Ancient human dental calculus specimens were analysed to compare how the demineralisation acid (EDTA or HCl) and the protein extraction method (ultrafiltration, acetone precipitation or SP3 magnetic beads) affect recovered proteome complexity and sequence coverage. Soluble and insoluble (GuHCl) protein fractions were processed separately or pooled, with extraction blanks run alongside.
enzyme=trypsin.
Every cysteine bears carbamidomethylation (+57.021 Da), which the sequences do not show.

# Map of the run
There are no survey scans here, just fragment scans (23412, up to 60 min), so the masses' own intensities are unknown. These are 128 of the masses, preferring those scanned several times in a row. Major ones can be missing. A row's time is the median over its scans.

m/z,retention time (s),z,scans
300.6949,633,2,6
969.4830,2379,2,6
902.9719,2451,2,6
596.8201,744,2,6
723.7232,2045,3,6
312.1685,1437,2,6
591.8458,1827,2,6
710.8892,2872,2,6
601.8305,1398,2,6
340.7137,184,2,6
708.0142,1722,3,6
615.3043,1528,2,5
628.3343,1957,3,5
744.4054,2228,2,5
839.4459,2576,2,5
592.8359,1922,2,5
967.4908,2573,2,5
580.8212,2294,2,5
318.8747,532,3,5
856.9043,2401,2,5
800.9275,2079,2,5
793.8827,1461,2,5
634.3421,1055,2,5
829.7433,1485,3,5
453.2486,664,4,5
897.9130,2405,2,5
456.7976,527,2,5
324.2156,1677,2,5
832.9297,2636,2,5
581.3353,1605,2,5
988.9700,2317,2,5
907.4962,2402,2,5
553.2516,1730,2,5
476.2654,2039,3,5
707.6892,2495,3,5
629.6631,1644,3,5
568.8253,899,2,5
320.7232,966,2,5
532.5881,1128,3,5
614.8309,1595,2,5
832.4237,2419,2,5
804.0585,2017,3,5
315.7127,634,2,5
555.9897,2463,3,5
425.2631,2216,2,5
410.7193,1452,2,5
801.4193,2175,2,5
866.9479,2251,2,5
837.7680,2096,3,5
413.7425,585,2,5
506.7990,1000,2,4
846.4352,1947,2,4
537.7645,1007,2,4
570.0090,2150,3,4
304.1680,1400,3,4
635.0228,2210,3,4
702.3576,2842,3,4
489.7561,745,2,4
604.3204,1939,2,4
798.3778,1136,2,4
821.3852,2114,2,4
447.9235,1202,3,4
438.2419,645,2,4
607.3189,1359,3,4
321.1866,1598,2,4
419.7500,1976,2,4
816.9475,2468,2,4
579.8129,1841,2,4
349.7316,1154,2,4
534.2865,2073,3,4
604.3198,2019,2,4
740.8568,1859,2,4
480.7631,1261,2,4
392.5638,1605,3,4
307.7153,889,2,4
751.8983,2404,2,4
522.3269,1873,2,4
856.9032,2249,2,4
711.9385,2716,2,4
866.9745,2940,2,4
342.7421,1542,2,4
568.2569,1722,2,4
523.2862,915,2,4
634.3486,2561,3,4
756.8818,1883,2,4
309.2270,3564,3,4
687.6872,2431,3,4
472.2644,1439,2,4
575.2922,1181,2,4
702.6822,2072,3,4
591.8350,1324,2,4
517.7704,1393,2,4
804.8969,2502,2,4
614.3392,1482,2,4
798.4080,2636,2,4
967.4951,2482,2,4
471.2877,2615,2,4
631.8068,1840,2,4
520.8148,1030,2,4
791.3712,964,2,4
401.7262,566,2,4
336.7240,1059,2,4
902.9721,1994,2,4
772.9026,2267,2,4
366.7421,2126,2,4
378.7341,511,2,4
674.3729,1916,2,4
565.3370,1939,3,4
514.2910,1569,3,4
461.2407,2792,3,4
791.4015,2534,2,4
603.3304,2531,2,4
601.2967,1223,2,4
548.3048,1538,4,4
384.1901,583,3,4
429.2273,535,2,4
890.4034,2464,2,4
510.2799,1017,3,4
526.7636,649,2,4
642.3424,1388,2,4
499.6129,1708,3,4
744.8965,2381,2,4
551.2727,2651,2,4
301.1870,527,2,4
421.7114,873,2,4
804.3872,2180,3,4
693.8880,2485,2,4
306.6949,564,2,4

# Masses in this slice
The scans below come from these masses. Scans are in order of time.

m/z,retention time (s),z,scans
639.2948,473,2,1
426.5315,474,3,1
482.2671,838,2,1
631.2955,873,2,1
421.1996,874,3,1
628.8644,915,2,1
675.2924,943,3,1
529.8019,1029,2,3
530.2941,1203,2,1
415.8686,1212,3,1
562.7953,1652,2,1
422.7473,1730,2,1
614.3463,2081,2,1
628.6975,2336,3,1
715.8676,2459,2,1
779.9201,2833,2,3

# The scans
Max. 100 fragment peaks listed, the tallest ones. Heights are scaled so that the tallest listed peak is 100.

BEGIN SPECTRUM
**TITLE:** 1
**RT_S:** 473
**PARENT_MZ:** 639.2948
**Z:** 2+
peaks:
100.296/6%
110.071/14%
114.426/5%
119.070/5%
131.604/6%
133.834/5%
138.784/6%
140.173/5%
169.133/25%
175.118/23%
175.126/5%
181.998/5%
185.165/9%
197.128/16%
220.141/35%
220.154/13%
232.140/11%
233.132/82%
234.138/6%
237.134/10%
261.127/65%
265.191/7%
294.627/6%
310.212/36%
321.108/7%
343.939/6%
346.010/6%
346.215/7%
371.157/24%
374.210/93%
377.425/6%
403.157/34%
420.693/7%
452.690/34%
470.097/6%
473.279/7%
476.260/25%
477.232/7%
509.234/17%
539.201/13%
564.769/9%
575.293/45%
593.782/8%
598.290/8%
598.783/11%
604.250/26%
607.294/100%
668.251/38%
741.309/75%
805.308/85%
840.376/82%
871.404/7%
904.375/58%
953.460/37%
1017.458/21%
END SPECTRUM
Assigned peaks: 175.12 is y1 +R | 232.14 is y2 +G | 539.20 is y4 +CM[+15.9949] | 668.25 is y5 +E | 805.31 is y6 +H | 403.16 is y6²⁺ | 904.38 is y7 +V | 452.69 is y7²⁺ | 1017.46 is y8 +I | 509.23 is y8²⁺ | 261.13 is b2 +M[+15.9949]L | 374.21 is b3 +I | 473.28 is b4 +V | 604.25 is y5-CH4SO | 741.31 is y6-CH4SO | 371.16 is y6-CH4SO²⁺ | 840.38 is y7-CH4SO | 420.69 is y7-CH4SO²⁺ | 953.46 is y8-CH4SO | 477.23 is y8-CH4SO²⁺ | 197.13 is b2-CH4SO | 310.21 is b3-CH4SO | 233.13 is a2 | 346.22 is a3 | 607.29 is prec-CH4SO²⁺ | 237.13 is internal VH | 110.07 is imm. H
Best match: M[+15.9949]LIVHECM[+15.9949]GR (near certain)

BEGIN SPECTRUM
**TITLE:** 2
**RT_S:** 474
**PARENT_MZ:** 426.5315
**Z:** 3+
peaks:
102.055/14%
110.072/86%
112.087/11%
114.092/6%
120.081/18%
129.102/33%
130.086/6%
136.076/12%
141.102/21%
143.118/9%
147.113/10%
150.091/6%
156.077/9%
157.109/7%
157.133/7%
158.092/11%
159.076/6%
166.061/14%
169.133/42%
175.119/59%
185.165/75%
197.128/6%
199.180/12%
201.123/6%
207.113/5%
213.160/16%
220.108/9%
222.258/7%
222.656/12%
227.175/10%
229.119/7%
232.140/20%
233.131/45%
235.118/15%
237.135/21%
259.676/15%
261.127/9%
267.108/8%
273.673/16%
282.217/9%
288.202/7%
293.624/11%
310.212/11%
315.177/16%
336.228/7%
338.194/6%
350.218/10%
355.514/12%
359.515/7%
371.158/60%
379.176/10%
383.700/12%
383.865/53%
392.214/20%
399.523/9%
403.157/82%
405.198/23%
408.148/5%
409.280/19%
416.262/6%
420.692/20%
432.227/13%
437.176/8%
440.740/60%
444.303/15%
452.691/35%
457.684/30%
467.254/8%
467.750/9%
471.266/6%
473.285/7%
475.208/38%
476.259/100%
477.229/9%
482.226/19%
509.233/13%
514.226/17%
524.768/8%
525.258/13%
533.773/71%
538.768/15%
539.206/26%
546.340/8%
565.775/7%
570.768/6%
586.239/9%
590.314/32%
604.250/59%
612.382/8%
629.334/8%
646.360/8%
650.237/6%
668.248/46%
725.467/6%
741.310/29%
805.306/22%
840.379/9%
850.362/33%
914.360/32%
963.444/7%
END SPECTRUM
The same neutral mass as scan 1, at another charge and at about the same time. Recurring here: scan 1's y1, y2, y4, y5, y6, y6²⁺, y7²⁺ and y8²⁺.
Assigned peaks: 175.12 is y1 +R | 232.14 is y2 +G | 379.18 is y3 +M[+15.9949] | 539.21 is y4 +C | 668.25 is y5 +E | 805.31 is y6 +H | 403.16 is y6²⁺ | 452.69 is y7²⁺ +V | 509.23 is y8²⁺ +I | 565.78 is y9²⁺ +L | 261.13 is b2 +M[+15.9949]L | 157.11 is y1-H2O | 158.09 is y1-NH3 | 315.18 is y3-CH4SO | 475.21 is y4-CH4SO | 604.25 is y5-CH4SO | 650.24 is y5-H2O | 741.31 is y6-CH4SO | 371.16 is y6-CH4SO²⁺ | 840.38 is y7-CH4SO | 420.69 is y7-CH4SO²⁺ | 533.77 is y9-CH4SO²⁺ | 197.13 is b2-CH4SO | 310.21 is b3-CH4SO | 409.28 is b4-CH4SO | 546.34 is b5-CH4SO | 233.13 is a2 | 405.20 is prec-CH4SO³⁺ | 350.22 is internal IVH | 102.06 is imm. E | 110.07 is imm. H | 112.09 is imm. R-NH3
Best match: M[+15.9949]LIVHECM[+15.9949]GR (near certain)

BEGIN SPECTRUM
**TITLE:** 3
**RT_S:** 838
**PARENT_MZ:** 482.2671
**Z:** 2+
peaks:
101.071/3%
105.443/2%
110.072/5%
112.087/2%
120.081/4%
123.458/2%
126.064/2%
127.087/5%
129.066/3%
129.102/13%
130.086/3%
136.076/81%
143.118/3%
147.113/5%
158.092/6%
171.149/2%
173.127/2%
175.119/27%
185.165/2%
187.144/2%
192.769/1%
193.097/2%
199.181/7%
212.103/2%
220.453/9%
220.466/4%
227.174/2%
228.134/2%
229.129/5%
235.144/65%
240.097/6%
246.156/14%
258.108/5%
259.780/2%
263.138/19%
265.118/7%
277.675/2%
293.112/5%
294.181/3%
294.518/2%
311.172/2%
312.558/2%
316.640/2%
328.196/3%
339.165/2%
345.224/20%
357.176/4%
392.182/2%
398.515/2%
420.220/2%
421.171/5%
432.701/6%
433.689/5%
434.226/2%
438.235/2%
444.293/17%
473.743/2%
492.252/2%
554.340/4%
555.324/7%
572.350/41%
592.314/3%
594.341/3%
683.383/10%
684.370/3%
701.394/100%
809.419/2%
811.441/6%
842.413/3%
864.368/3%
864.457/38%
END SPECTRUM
Assigned peaks: 175.12 is y1 +R | 246.16 is y2 +A | 345.22 is y3 +V | 444.29 is y4 +V | 572.35 is y5 +Q | 701.39 is y6 +E | 864.46 is y7 +Y | 263.14 is b2 +VY | 392.18 is b3 +E | 158.09 is y1-NH3 | 229.13 is y2-NH3 | 328.20 is y3-NH3 | 555.32 is y5-NH3 | 683.38 is y6-H2O | 684.37 is y6-NH3 | 235.14 is a2 | 228.13 is internal QV | 240.10 is internal EQ-H2O | 258.11 is internal EQ | 265.12 is internal YE-CO | 293.11 is internal YE | 339.17 is internal EQV-H2O | 357.18 is internal EQV | 421.17 is internal YEQ | 101.07 is imm. Q | 112.09 is imm. R-NH3 | 136.08 is imm. Y
Best match: VYEQVVAR (near certain)

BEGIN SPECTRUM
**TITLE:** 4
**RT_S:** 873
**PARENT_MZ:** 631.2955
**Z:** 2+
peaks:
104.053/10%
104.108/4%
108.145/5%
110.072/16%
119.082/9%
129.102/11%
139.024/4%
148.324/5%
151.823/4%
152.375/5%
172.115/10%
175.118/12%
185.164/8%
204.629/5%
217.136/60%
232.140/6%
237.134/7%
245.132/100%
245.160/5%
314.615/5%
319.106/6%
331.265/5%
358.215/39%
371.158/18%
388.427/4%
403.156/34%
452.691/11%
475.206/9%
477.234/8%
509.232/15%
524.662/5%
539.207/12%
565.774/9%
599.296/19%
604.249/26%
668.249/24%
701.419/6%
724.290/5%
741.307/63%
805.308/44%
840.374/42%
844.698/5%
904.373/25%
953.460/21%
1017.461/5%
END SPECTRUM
Against scan 2, the neutral mass is about 16.00 Da lighter. Recurring here: that scan's y2, y4, y5, y6, y6²⁺, y7²⁺, y8²⁺ and y9²⁺. Shifted by that mass: scan 2's b2 to 245.13.
Assigned peaks: 175.12 is y1 +R | 232.14 is y2 +G | 539.21 is y4 +CM[+15.9949] | 668.25 is y5 +E | 805.31 is y6 +H | 403.16 is y6²⁺ | 904.37 is y7 +V | 452.69 is y7²⁺ | 1017.46 is y8 +I | 509.23 is y8²⁺ | 565.77 is y9²⁺ +L | 245.13 is b2 +ML | 358.22 is b3 +I | 475.21 is y4-CH4SO | 604.25 is y5-CH4SO | 741.31 is y6-CH4SO | 371.16 is y6-CH4SO²⁺ | 840.37 is y7-CH4SO | 953.46 is y8-CH4SO | 477.23 is y8-CH4SO²⁺ | 217.14 is a2 | 599.30 is prec-CH4SO²⁺ | 237.13 is internal VH | 104.05 is imm. M | 110.07 is imm. H
Best match: MLIVHECM[+15.9949]GR (near certain)

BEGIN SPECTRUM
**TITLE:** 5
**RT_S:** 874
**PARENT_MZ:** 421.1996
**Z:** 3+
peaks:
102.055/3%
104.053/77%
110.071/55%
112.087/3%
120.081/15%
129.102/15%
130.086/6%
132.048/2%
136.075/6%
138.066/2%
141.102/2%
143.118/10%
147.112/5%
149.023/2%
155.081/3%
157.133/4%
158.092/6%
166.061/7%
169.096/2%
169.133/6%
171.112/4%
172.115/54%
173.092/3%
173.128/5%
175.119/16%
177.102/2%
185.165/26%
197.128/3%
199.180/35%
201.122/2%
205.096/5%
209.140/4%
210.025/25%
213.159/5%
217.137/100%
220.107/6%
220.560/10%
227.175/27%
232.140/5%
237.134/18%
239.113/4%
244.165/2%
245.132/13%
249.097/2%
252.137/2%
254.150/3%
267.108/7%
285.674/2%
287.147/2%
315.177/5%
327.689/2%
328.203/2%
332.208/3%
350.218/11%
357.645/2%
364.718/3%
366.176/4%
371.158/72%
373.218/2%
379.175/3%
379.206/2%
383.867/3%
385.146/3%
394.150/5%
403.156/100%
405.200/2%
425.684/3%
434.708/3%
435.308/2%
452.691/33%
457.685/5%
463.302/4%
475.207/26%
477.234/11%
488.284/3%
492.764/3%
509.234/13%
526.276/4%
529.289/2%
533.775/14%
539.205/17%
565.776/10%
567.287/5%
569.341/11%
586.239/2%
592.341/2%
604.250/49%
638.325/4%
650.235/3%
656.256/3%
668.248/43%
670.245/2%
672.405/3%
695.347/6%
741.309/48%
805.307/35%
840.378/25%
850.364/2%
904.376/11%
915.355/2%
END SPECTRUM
The same neutral mass as scan 4, in a different charge state and at about the same time. Shared peaks include scan 4's y4, y5, y6, y6²⁺, y7, y7²⁺, y8²⁺ and y9²⁺.
Assigned peaks: 175.12 is y1 +R | 232.14 is y2 +G | 379.18 is y3 +M[+15.9949] | 539.21 is y4 +C | 668.25 is y5 +E | 805.31 is y6 +H | 403.16 is y6²⁺ | 904.38 is y7 +V | 452.69 is y7²⁺ | 509.23 is y8²⁺ +I | 565.78 is y9²⁺ +L | 245.13 is b2 +ML | 158.09 is y1-NH3 | 315.18 is y3-CH4SO | 475.21 is y4-CH4SO | 604.25 is y5-CH4SO | 650.24 is y5-H2O | 741.31 is y6-CH4SO | 371.16 is y6-CH4SO²⁺ | 394.15 is y6-H2O²⁺ | 840.38 is y7-CH4SO | 477.23 is y8-CH4SO²⁺ | 533.78 is y9-CH4SO²⁺ | 217.14 is a2 | 185.17 is internal IV-CO | 199.18 is internal LI-CO | 209.14 is internal VH-CO | 213.16 is internal IV | 227.18 is internal LI | 237.13 is internal VH | 239.11 is internal HE-CO | 249.10 is internal HE-H2O | 267.11 is internal HE | 350.22 is internal IVH | 366.18 is internal VHE | 463.30 is internal LIVH | 102.06 is imm. E | 104.05 is imm. M | 110.07 is imm. H | 112.09 is imm. R-NH3
Best match: MLIVHECM[+15.9949]GR (near certain)

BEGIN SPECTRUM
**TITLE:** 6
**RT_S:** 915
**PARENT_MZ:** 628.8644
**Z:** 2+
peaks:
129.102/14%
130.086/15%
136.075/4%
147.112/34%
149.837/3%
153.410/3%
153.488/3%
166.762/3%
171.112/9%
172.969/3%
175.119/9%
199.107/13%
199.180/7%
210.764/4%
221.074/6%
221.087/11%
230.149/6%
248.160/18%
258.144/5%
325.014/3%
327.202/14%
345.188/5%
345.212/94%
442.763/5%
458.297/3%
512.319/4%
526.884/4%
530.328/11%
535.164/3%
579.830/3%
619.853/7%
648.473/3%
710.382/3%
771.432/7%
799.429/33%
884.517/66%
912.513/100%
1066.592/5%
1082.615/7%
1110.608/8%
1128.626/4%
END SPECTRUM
Assigned peaks: 147.11 is y1 +K | 248.16 is y2 +T | 345.21 is y3 +P | 458.30 is y4 +I | 512.32 is b4 | 799.43 is b7 +N[+0.9840]TA | 912.51 is b8 +I | 1110.61 is b10 +PT | 129.10 is y1-H2O | 130.09 is y1-NH3 | 230.15 is y2-H2O | 327.20 is y3-H2O | 710.38 is b6-H2O | 199.18 is a2 | 771.43 is a7 | 884.52 is a8 | 1082.62 is a10 | 619.85 is prec-H2O²⁺ | 171.11 is internal PT-CO | 199.11 is internal PT
Best match: LIERN[+0.9840]TAIPTK (very likely)

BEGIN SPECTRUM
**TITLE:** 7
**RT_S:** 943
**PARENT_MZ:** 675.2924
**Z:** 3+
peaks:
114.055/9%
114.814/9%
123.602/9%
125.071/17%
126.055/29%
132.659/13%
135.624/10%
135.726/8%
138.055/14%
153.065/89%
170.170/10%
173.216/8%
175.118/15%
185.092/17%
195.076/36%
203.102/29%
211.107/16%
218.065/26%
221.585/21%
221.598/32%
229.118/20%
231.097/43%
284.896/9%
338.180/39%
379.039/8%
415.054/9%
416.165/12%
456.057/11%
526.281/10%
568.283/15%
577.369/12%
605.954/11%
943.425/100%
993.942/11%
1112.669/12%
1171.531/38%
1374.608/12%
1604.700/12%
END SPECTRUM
Assigned peaks: no ion series assigned
Best match: no peptide assigned

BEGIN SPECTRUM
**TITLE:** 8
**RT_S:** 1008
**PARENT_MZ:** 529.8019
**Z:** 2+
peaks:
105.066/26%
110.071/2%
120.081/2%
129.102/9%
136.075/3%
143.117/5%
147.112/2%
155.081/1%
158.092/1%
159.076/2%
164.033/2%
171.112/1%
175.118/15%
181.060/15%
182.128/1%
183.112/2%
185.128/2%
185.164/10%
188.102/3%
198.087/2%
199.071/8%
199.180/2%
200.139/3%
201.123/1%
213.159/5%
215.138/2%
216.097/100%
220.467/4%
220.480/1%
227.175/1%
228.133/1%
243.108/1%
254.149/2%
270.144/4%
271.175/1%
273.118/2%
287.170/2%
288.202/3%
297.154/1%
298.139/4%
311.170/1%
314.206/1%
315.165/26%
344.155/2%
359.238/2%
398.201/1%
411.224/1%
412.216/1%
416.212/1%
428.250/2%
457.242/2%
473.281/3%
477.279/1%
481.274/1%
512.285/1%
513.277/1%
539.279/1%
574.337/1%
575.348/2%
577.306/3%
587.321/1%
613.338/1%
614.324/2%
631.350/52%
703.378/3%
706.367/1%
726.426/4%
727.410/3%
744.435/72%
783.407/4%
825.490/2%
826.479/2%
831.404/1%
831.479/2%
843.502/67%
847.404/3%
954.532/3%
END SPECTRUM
Assigned peaks: 175.12 is y1 +R | 288.20 is y2 +I | 359.24 is y3 +A | 473.28 is y4 +N | 631.35 is y6 +TG | 744.44 is y7 +L | 843.50 is y8 +V | 216.10 is b2 +SQ | 315.17 is b3 +V | 428.25 is b4 +L | 158.09 is y1-NH3 | 271.18 is y2-NH3 | 513.28 is y5-NH3 | 613.34 is y6-H2O | 614.32 is y6-NH3 | 726.43 is y7-H2O | 727.41 is y7-NH3 | 825.49 is y8-H2O | 826.48 is y8-NH3 | 954.53 is y9-NH3 | 477.28 is y9-H2O²⁺ | 198.09 is b2-H2O | 199.07 is b2-NH3 | 297.15 is b3-H2O | 298.14 is b3-NH3 | 411.22 is b4-NH3 | 188.10 is a2 | 287.17 is a3 | 159.08 is internal TG | 185.13 is internal AI | 185.16 is internal VL-CO | 200.14 is internal QV-CO | 213.16 is internal VL | 215.14 is internal LT | 228.13 is internal QV | 243.11 is internal GNA | 273.12 is internal TGN | 314.21 is internal VLT | 344.16 is internal TGNA
Best match: SQVLTGNAIR (near certain)

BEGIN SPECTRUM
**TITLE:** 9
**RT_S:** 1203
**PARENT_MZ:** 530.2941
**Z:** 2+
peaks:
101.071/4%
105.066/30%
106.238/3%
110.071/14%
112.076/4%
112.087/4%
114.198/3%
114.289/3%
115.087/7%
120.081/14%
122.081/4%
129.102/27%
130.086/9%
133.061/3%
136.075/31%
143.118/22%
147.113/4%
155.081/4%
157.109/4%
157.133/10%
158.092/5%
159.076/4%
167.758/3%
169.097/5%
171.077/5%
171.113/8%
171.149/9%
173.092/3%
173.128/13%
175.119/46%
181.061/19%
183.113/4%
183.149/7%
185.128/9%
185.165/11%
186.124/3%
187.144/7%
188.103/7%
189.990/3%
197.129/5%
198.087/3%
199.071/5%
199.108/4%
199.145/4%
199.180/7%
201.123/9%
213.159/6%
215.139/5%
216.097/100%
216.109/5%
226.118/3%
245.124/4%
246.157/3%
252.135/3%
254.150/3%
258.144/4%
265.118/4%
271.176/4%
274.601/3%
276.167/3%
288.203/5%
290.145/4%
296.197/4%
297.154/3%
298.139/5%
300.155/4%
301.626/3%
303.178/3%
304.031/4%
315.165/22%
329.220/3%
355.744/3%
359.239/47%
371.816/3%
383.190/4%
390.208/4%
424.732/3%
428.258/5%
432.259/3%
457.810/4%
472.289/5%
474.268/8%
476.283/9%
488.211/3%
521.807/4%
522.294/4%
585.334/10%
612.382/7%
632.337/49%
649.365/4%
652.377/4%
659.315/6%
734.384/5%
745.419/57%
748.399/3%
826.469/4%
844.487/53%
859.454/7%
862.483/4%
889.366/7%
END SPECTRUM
Compared with scan 8, the neutral mass is about 0.98 Da heavier. Shared peaks include scan 8's b2, b3, y1, y2 and y3. Moved by the same mass: that scan's y4 to 474.27, y6 to 632.34, y7 to 745.42, y8 to 844.49.
Assigned peaks: 175.12 is y1 +R | 288.20 is y2 +I | 359.24 is y3 +A | 474.27 is y4 +N[+0.9840] | 632.34 is y6 +TG | 745.42 is y7 +L | 844.49 is y8 +V | 216.10 is b2 +SQ | 315.17 is b3 +V | 157.11 is y1-H2O | 158.09 is y1-NH3 | 271.18 is y2-NH3 | 826.47 is y8-H2O | 198.09 is b2-H2O | 199.07 is b2-NH3 | 297.15 is b3-H2O | 298.14 is b3-NH3 | 188.10 is a2 | 157.13 is internal AI-CO | 159.08 is internal TG | 185.13 is internal AI | 185.17 is internal VL-CO | 187.14 is internal LT-CO | 197.13 is internal LT-H2O | 213.16 is internal VL | 215.14 is internal LT | 300.16 is internal N[+0.9840]AI | 101.07 is imm. Q | 112.09 is imm. R-NH3
Best match: SQVLTGN[+0.9840]AIR (near certain)

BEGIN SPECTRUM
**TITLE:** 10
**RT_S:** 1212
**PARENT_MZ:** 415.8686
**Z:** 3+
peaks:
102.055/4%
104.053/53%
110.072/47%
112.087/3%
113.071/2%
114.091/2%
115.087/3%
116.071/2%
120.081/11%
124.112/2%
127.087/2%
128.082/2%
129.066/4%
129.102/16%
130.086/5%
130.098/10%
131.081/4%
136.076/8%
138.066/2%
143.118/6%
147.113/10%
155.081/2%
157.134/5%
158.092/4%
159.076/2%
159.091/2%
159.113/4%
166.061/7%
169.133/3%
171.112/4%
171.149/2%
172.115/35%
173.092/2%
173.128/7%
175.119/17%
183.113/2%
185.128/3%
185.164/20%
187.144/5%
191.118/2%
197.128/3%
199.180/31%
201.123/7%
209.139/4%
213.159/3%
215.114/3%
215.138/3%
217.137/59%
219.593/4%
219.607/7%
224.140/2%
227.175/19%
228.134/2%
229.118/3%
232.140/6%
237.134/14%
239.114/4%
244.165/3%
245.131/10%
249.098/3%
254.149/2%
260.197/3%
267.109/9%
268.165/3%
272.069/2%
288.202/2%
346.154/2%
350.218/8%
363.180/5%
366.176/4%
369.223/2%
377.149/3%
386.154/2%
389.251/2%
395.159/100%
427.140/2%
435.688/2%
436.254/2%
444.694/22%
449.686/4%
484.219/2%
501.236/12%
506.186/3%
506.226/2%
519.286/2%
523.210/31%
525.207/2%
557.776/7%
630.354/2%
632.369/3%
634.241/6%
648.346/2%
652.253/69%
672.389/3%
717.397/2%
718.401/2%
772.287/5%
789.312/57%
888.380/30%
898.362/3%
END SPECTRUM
Relative to scan 4, this peptide measures about 15.99 Da lighter. Recurring here: scan 4's b2, y1 and y2. Shifted by that mass, divided by the ion's charge: that scan's y4 to 523.21, y5 to 652.25, y6 to 789.31, y6²⁺ to 395.16, y7 to 888.38.
Assigned peaks: 175.12 is y1 +R | 232.14 is y2 +G | 363.18 is y3 +M | 523.21 is y4 +C | 652.25 is y5 +E | 789.31 is y6 +H | 395.16 is y6²⁺ | 888.38 is y7 +V | 444.69 is y7²⁺ | 501.24 is y8²⁺ +I | 557.78 is y9²⁺ +L | 245.13 is b2 +ML | 158.09 is y1-NH3 | 215.11 is y2-NH3 | 346.15 is y3-NH3 | 506.19 is y4-NH3 | 634.24 is y5-H2O | 772.29 is y6-NH3 | 386.15 is y6-H2O²⁺ | 435.69 is y7-H2O²⁺ | 217.14 is a2 | 185.16 is internal IV-CO | 199.18 is internal LI-CO | 209.14 is internal VH-CO | 213.16 is internal IV | 227.18 is internal LI | 237.13 is internal VH | 239.11 is internal HE-CO | 249.10 is internal HE-H2O | 267.11 is internal HE | 350.22 is internal IVH | 366.18 is internal VHE | 427.14 is internal HEC | 102.06 is imm. E | 104.05 is imm. M | 110.07 is imm. H | 112.09 is imm. R-NH3
Best match: MLIVHECMGR (near certain)

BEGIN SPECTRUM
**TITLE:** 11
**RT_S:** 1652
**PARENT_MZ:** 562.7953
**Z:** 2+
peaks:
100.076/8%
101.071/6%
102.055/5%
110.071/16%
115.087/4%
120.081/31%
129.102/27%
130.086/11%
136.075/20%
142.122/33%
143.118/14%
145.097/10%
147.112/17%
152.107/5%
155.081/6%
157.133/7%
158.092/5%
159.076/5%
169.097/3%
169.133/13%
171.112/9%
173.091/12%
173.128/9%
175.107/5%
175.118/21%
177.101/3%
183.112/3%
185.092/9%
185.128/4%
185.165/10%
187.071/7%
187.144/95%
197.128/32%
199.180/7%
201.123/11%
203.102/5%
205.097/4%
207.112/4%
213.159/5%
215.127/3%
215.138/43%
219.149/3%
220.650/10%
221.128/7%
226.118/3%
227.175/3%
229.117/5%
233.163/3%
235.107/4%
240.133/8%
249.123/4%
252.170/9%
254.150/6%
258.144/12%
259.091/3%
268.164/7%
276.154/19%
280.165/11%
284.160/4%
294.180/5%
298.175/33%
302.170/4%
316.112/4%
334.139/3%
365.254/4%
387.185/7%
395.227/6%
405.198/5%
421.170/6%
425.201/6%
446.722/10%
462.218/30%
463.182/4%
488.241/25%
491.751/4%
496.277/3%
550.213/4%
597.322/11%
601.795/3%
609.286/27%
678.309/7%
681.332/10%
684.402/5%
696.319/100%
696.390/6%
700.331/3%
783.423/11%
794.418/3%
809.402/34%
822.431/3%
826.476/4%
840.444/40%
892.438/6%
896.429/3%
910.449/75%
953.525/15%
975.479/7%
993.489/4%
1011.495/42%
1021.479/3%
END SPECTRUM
Assigned peaks: 147.11 is y1 +K | 276.15 is y2 +E | 405.20 is y3 +E | 462.22 is y4 +G | 609.29 is y5 +F | 696.32 is y6 +S | 809.40 is y7 +I | 910.45 is y8 +T | 1011.50 is y9 +T | 215.14 is b2 +IT | 129.10 is y1-H2O | 130.09 is y1-NH3 | 258.14 is y2-H2O | 387.19 is y3-H2O | 678.31 is y6-H2O | 892.44 is y8-H2O | 446.72 is y8-H2O²⁺ | 993.49 is y9-H2O | 197.13 is b2-H2O | 298.18 is b3-H2O | 187.14 is a2 | 159.08 is internal GE-CO | 173.13 is internal IS-CO | 175.11 is internal TT-CO | 177.10 is internal FG-CO | 183.11 is internal IS-H2O | 185.09 is internal TT-H2O | 187.07 is internal GE | 201.12 is internal IS | 203.10 is internal TT | 205.10 is internal FG | 207.11 is internal SF-CO | 235.11 is internal SF | 259.09 is internal EE | 284.16 is internal TIS-H2O | 302.17 is internal TIS | 316.11 is internal GEE | 334.14 is internal FGE | 421.17 is internal SFGE | 463.18 is internal FGEE | 102.06 is imm. E | 120.08 is imm. F
Best match: ITTISFGEEK (near certain)

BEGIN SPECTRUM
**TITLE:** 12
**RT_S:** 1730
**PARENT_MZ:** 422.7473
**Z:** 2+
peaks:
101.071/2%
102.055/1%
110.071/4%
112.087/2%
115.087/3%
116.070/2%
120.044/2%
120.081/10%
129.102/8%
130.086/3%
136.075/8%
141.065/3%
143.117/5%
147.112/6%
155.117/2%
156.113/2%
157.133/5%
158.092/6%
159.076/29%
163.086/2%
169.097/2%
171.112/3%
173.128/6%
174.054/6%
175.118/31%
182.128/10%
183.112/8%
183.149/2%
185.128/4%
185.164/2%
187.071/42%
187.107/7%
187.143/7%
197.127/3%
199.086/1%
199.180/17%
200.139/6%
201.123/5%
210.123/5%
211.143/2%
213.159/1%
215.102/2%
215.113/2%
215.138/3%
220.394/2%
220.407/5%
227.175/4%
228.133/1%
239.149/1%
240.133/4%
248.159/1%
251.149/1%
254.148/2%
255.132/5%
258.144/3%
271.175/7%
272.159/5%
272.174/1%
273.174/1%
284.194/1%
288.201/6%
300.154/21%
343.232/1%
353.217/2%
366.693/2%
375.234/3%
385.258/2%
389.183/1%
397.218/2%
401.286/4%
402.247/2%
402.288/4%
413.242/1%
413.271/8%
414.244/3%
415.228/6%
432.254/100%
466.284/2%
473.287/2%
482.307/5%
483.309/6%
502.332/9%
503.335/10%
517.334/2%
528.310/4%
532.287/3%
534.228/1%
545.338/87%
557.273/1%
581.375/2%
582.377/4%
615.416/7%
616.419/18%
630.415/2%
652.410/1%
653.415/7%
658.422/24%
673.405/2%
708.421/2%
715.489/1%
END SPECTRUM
Assigned peaks: 175.12 is y1 +R | 288.20 is y2 +L | 375.23 is y3 +S | 432.25 is y4 +G | 545.34 is y5 +I | 273.17 is y5²⁺ | 658.42 is y6 +L | 187.07 is b2 +N[+0.9840]A | 300.15 is b3 +L | 413.24 is b4 +I | 158.09 is y1-NH3 | 271.18 is y2-NH3 | 414.24 is y4-H2O | 415.23 is y4-NH3 | 528.31 is y5-NH3 | 159.08 is a2 | 272.16 is a3 | 143.12 is internal IG-CO | 157.13 is internal AL-CO | 171.11 is internal IG | 173.13 is internal SL-CO | 183.11 is internal SL-H2O | 185.13 is internal AL | 199.18 is internal LI-CO | 201.12 is internal SL | 227.18 is internal LI | 240.13 is internal IGS-H2O | 258.14 is internal IGS | 284.19 is internal LIG | 112.09 is imm. R-NH3
Best match: N[+0.9840]ALIGSLR (near certain)

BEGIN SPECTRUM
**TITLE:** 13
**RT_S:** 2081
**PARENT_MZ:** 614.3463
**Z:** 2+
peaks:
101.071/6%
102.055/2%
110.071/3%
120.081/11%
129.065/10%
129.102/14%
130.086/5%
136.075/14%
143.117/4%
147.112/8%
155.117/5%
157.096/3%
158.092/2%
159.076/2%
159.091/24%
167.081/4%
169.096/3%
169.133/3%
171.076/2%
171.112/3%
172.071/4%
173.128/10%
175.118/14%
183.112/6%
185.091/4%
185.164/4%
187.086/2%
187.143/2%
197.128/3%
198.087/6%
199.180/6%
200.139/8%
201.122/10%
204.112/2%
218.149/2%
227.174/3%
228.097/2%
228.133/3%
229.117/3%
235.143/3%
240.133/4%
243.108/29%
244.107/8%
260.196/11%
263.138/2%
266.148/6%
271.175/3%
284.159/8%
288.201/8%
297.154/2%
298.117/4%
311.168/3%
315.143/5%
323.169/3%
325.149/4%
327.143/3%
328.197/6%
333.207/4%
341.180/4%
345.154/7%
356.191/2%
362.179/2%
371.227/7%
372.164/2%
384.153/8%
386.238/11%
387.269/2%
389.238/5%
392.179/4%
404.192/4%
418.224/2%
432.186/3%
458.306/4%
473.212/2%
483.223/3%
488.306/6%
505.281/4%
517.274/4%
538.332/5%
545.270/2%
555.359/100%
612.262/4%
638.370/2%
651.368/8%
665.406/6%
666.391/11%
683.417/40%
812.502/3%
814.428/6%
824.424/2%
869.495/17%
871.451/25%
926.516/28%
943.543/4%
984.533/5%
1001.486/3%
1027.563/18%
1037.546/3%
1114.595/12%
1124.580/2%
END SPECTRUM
Assigned peaks: 175.12 is y1 +R | 288.20 is y2 +L | 387.27 is y3 +V | 458.31 is y4 +A | 555.36 is y5 +P | 683.42 is y6 +Q | 869.50 is y7 +W | 926.52 is y8 +G | 1027.56 is y9 +T | 1114.60 is y10 +S | 201.12 is b2 +LS | 545.27 is b5 +TGW | 158.09 is y1-NH3 | 271.18 is y2-NH3 | 538.33 is y5-NH3 | 666.39 is y6-NH3 | 505.28 is y9-H2O²⁺ | 183.11 is b2-H2O | 284.16 is b3-H2O | 341.18 is b4-H2O | 173.13 is a2 | 517.27 is a5 | 143.12 is internal AV-CO | 159.08 is internal TG | 169.10 is internal PA | 171.11 is internal AV | 244.11 is internal GW | 297.15 is internal QPA | 315.14 is internal WQ | 327.14 is internal TGW-H2O | 345.15 is internal TGW | 372.16 is internal GWQ | 432.19 is internal STGW | 473.21 is internal TGWQ | 101.07 is imm. Q | 159.09 is imm. W
Best match: LSTGWQPAVLR (near certain)

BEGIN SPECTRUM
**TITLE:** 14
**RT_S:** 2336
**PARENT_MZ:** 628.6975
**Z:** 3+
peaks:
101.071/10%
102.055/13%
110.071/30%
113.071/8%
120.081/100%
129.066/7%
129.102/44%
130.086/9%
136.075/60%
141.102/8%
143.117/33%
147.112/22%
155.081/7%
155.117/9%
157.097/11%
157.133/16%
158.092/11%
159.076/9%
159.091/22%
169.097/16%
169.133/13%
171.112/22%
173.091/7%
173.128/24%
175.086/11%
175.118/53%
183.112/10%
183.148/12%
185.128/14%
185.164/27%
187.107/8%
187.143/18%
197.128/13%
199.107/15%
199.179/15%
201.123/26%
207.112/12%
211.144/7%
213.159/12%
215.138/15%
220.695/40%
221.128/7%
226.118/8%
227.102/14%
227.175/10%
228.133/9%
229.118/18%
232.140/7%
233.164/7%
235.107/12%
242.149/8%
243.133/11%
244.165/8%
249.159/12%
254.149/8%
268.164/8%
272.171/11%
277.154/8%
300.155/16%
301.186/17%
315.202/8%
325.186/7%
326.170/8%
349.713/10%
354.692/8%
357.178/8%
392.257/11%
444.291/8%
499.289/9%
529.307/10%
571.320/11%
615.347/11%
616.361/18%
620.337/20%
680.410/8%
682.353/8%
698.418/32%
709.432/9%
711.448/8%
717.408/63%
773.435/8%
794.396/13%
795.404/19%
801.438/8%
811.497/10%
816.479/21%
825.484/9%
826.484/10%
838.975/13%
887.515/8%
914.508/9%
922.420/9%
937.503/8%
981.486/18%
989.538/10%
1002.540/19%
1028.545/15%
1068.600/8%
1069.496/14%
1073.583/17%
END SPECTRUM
Assigned peaks: 147.11 is y1 +K | 244.17 is y2 +P | 301.19 is y3 +G | 616.36 is y6 +TTL | 717.41 is y7 +T | 816.48 is y8 +V | 887.52 is y9 +A | 1002.54 is y10 +D | 1073.58 is y11 +A | 185.13 is b2 +LA | 698.42 is b7 | 349.71 is b7²⁺ | 811.50 is b8 +L | 499.29 is b10²⁺ +AD | 1068.60 is b11 +A | 129.10 is y1-H2O | 130.09 is y1-NH3 | 249.16 is y5-H2O²⁺ | 155.12 is b3-H2O²⁺ | 233.16 is b5-H2O²⁺ | 680.41 is b7-H2O | 157.13 is a2 | 268.16 is internal LGP | 300.16 is internal LAD | 357.18 is internal ADAV
Best match: LAK[+14.0157]GVNTLADAVTTTLGPK (likely)

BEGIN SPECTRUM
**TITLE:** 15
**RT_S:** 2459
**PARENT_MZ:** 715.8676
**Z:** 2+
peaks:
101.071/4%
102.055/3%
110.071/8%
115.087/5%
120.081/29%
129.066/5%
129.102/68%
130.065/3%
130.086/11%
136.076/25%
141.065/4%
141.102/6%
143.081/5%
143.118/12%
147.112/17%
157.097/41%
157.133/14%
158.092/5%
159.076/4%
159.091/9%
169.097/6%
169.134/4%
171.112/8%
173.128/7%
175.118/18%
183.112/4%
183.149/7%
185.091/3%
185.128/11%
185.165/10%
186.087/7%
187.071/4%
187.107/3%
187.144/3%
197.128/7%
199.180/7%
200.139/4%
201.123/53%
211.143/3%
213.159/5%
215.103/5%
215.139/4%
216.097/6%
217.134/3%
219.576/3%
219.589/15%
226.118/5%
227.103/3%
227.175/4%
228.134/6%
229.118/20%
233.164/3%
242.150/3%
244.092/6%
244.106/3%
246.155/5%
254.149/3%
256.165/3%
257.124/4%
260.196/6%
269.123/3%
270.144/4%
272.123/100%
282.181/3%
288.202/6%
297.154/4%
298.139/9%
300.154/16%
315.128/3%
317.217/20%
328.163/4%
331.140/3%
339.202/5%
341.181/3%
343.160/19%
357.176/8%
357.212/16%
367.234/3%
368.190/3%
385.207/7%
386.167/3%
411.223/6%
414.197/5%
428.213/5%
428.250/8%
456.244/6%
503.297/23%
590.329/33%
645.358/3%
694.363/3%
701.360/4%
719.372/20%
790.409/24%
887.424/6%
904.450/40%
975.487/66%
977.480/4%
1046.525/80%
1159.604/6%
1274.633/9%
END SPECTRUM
Assigned peaks: 147.11 is y1 +K | 260.20 is y2 +L | 317.22 is y3 +G | 503.30 is y4 +W | 590.33 is y5 +S | 719.37 is y6 +E | 790.41 is y7 +A | 904.45 is y8 +N | 975.49 is y9 +A | 1046.53 is y10 +A | 1159.60 is y11 +I | 1274.63 is y12 +D | 157.10 is b2 +GV | 272.12 is b3 +D | 385.21 is b4 +I | 456.24 is b5 +A | 130.09 is y1-NH3 | 701.36 is y6-H2O | 887.42 is y8-NH3 | 129.10 is a2 | 357.21 is a4 | 428.25 is a5 | 115.09 is internal AA-CO | 143.08 is internal AA | 143.12 is internal GL-CO | 157.13 is internal IA-CO | 158.09 is internal AN-CO | 171.11 is internal GL | 185.13 is internal IA | 186.09 is internal AN | 187.11 is internal VD-CO | 201.12 is internal DI-CO | 215.10 is internal VD | 229.12 is internal DI | 244.11 is internal WG | 256.17 is internal IAA | 257.12 is internal AAN | 300.15 is internal DIA | 315.13 is internal NAE | 328.16 is internal AANA | 331.14 is internal SWG | 386.17 is internal ANAE | 102.06 is imm. E | 159.09 is imm. W
Best match: GVDIAANAESWGLK (near certain)

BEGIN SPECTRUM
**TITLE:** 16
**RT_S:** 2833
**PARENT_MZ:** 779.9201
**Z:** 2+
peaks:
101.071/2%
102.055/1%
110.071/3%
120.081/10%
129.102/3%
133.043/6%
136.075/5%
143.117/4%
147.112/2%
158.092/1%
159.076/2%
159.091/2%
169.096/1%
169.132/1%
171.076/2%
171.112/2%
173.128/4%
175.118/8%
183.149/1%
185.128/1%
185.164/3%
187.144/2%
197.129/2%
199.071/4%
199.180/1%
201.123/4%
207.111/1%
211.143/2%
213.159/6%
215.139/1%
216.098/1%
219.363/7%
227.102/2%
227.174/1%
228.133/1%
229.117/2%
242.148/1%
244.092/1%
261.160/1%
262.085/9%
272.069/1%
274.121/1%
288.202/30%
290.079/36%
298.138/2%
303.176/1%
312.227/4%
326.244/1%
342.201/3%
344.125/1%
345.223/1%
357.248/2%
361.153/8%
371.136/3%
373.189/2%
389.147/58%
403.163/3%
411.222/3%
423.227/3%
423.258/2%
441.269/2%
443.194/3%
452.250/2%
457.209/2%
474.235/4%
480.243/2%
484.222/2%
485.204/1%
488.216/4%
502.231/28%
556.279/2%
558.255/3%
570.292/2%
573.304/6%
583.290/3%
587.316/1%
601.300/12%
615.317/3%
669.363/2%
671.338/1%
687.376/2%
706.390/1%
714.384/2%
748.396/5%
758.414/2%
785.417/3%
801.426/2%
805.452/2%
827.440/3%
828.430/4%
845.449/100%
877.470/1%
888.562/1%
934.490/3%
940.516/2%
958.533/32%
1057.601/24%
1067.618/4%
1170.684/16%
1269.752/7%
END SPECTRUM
Assigned peaks: 175.12 is y1 +R | 288.20 is y2 +I | 748.40 is y6 | 845.45 is y7 +P | 423.23 is y7²⁺ | 958.53 is y8 +I | 1057.60 is y9 +V | 1170.68 is y10 +L | 1269.75 is y11 +V | 290.08 is b2 +CE | 389.15 is b3 +V | 502.23 is b4 +L | 601.30 is b5 +V | 714.38 is b6 +I | 158.09 is y1-NH3 | 827.44 is y7-H2O | 828.43 is y7-NH3 | 940.52 is y8-H2O | 272.07 is b2-H2O | 371.14 is b3-H2O | 484.22 is b4-H2O | 583.29 is b5-H2O | 133.04 is a1 | 262.09 is a2 | 361.15 is a3 | 474.24 is a4 | 573.30 is a5 | 183.15 is internal IP-CO | 185.16 is internal VL-CO | 201.12 is internal EV-CO | 211.14 is internal IP | 213.16 is internal VL | 229.12 is internal EV | 312.23 is internal VLV | 326.24 is internal LVI | 342.20 is internal EVL | 441.27 is internal EVLV | 558.26 is internal PPFTD | 671.34 is internal PPFTDI | 102.06 is imm. E | 120.08 is imm. F
Best match: CEVLVIPPFTDIR (near certain)

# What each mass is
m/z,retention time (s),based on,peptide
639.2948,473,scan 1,M[+15.9949]LIVHECM[+15.9949]GR
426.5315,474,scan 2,M[+15.9949]LIVHECM[+15.9949]GR
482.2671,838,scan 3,VYEQVVAR
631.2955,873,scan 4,MLIVHECM[+15.9949]GR
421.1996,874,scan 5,MLIVHECM[+15.9949]GR
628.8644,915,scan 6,LIERN[+0.9840]TAIPTK
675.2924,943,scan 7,not assigned
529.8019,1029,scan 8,SQVLTGNAIR
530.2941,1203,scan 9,SQVLTGN[+0.9840]AIR
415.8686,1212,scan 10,MLIVHECMGR
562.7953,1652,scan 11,ITTISFGEEK
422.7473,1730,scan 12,N[+0.9840]ALIGSLR
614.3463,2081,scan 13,LSTGWQPAVLR
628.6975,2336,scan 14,LAK[+14.0157]GVNTLADAVTTTLGPK (uncertain)
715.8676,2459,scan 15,GVDIAANAESWGLK
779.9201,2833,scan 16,CEVLVIPPFTDIR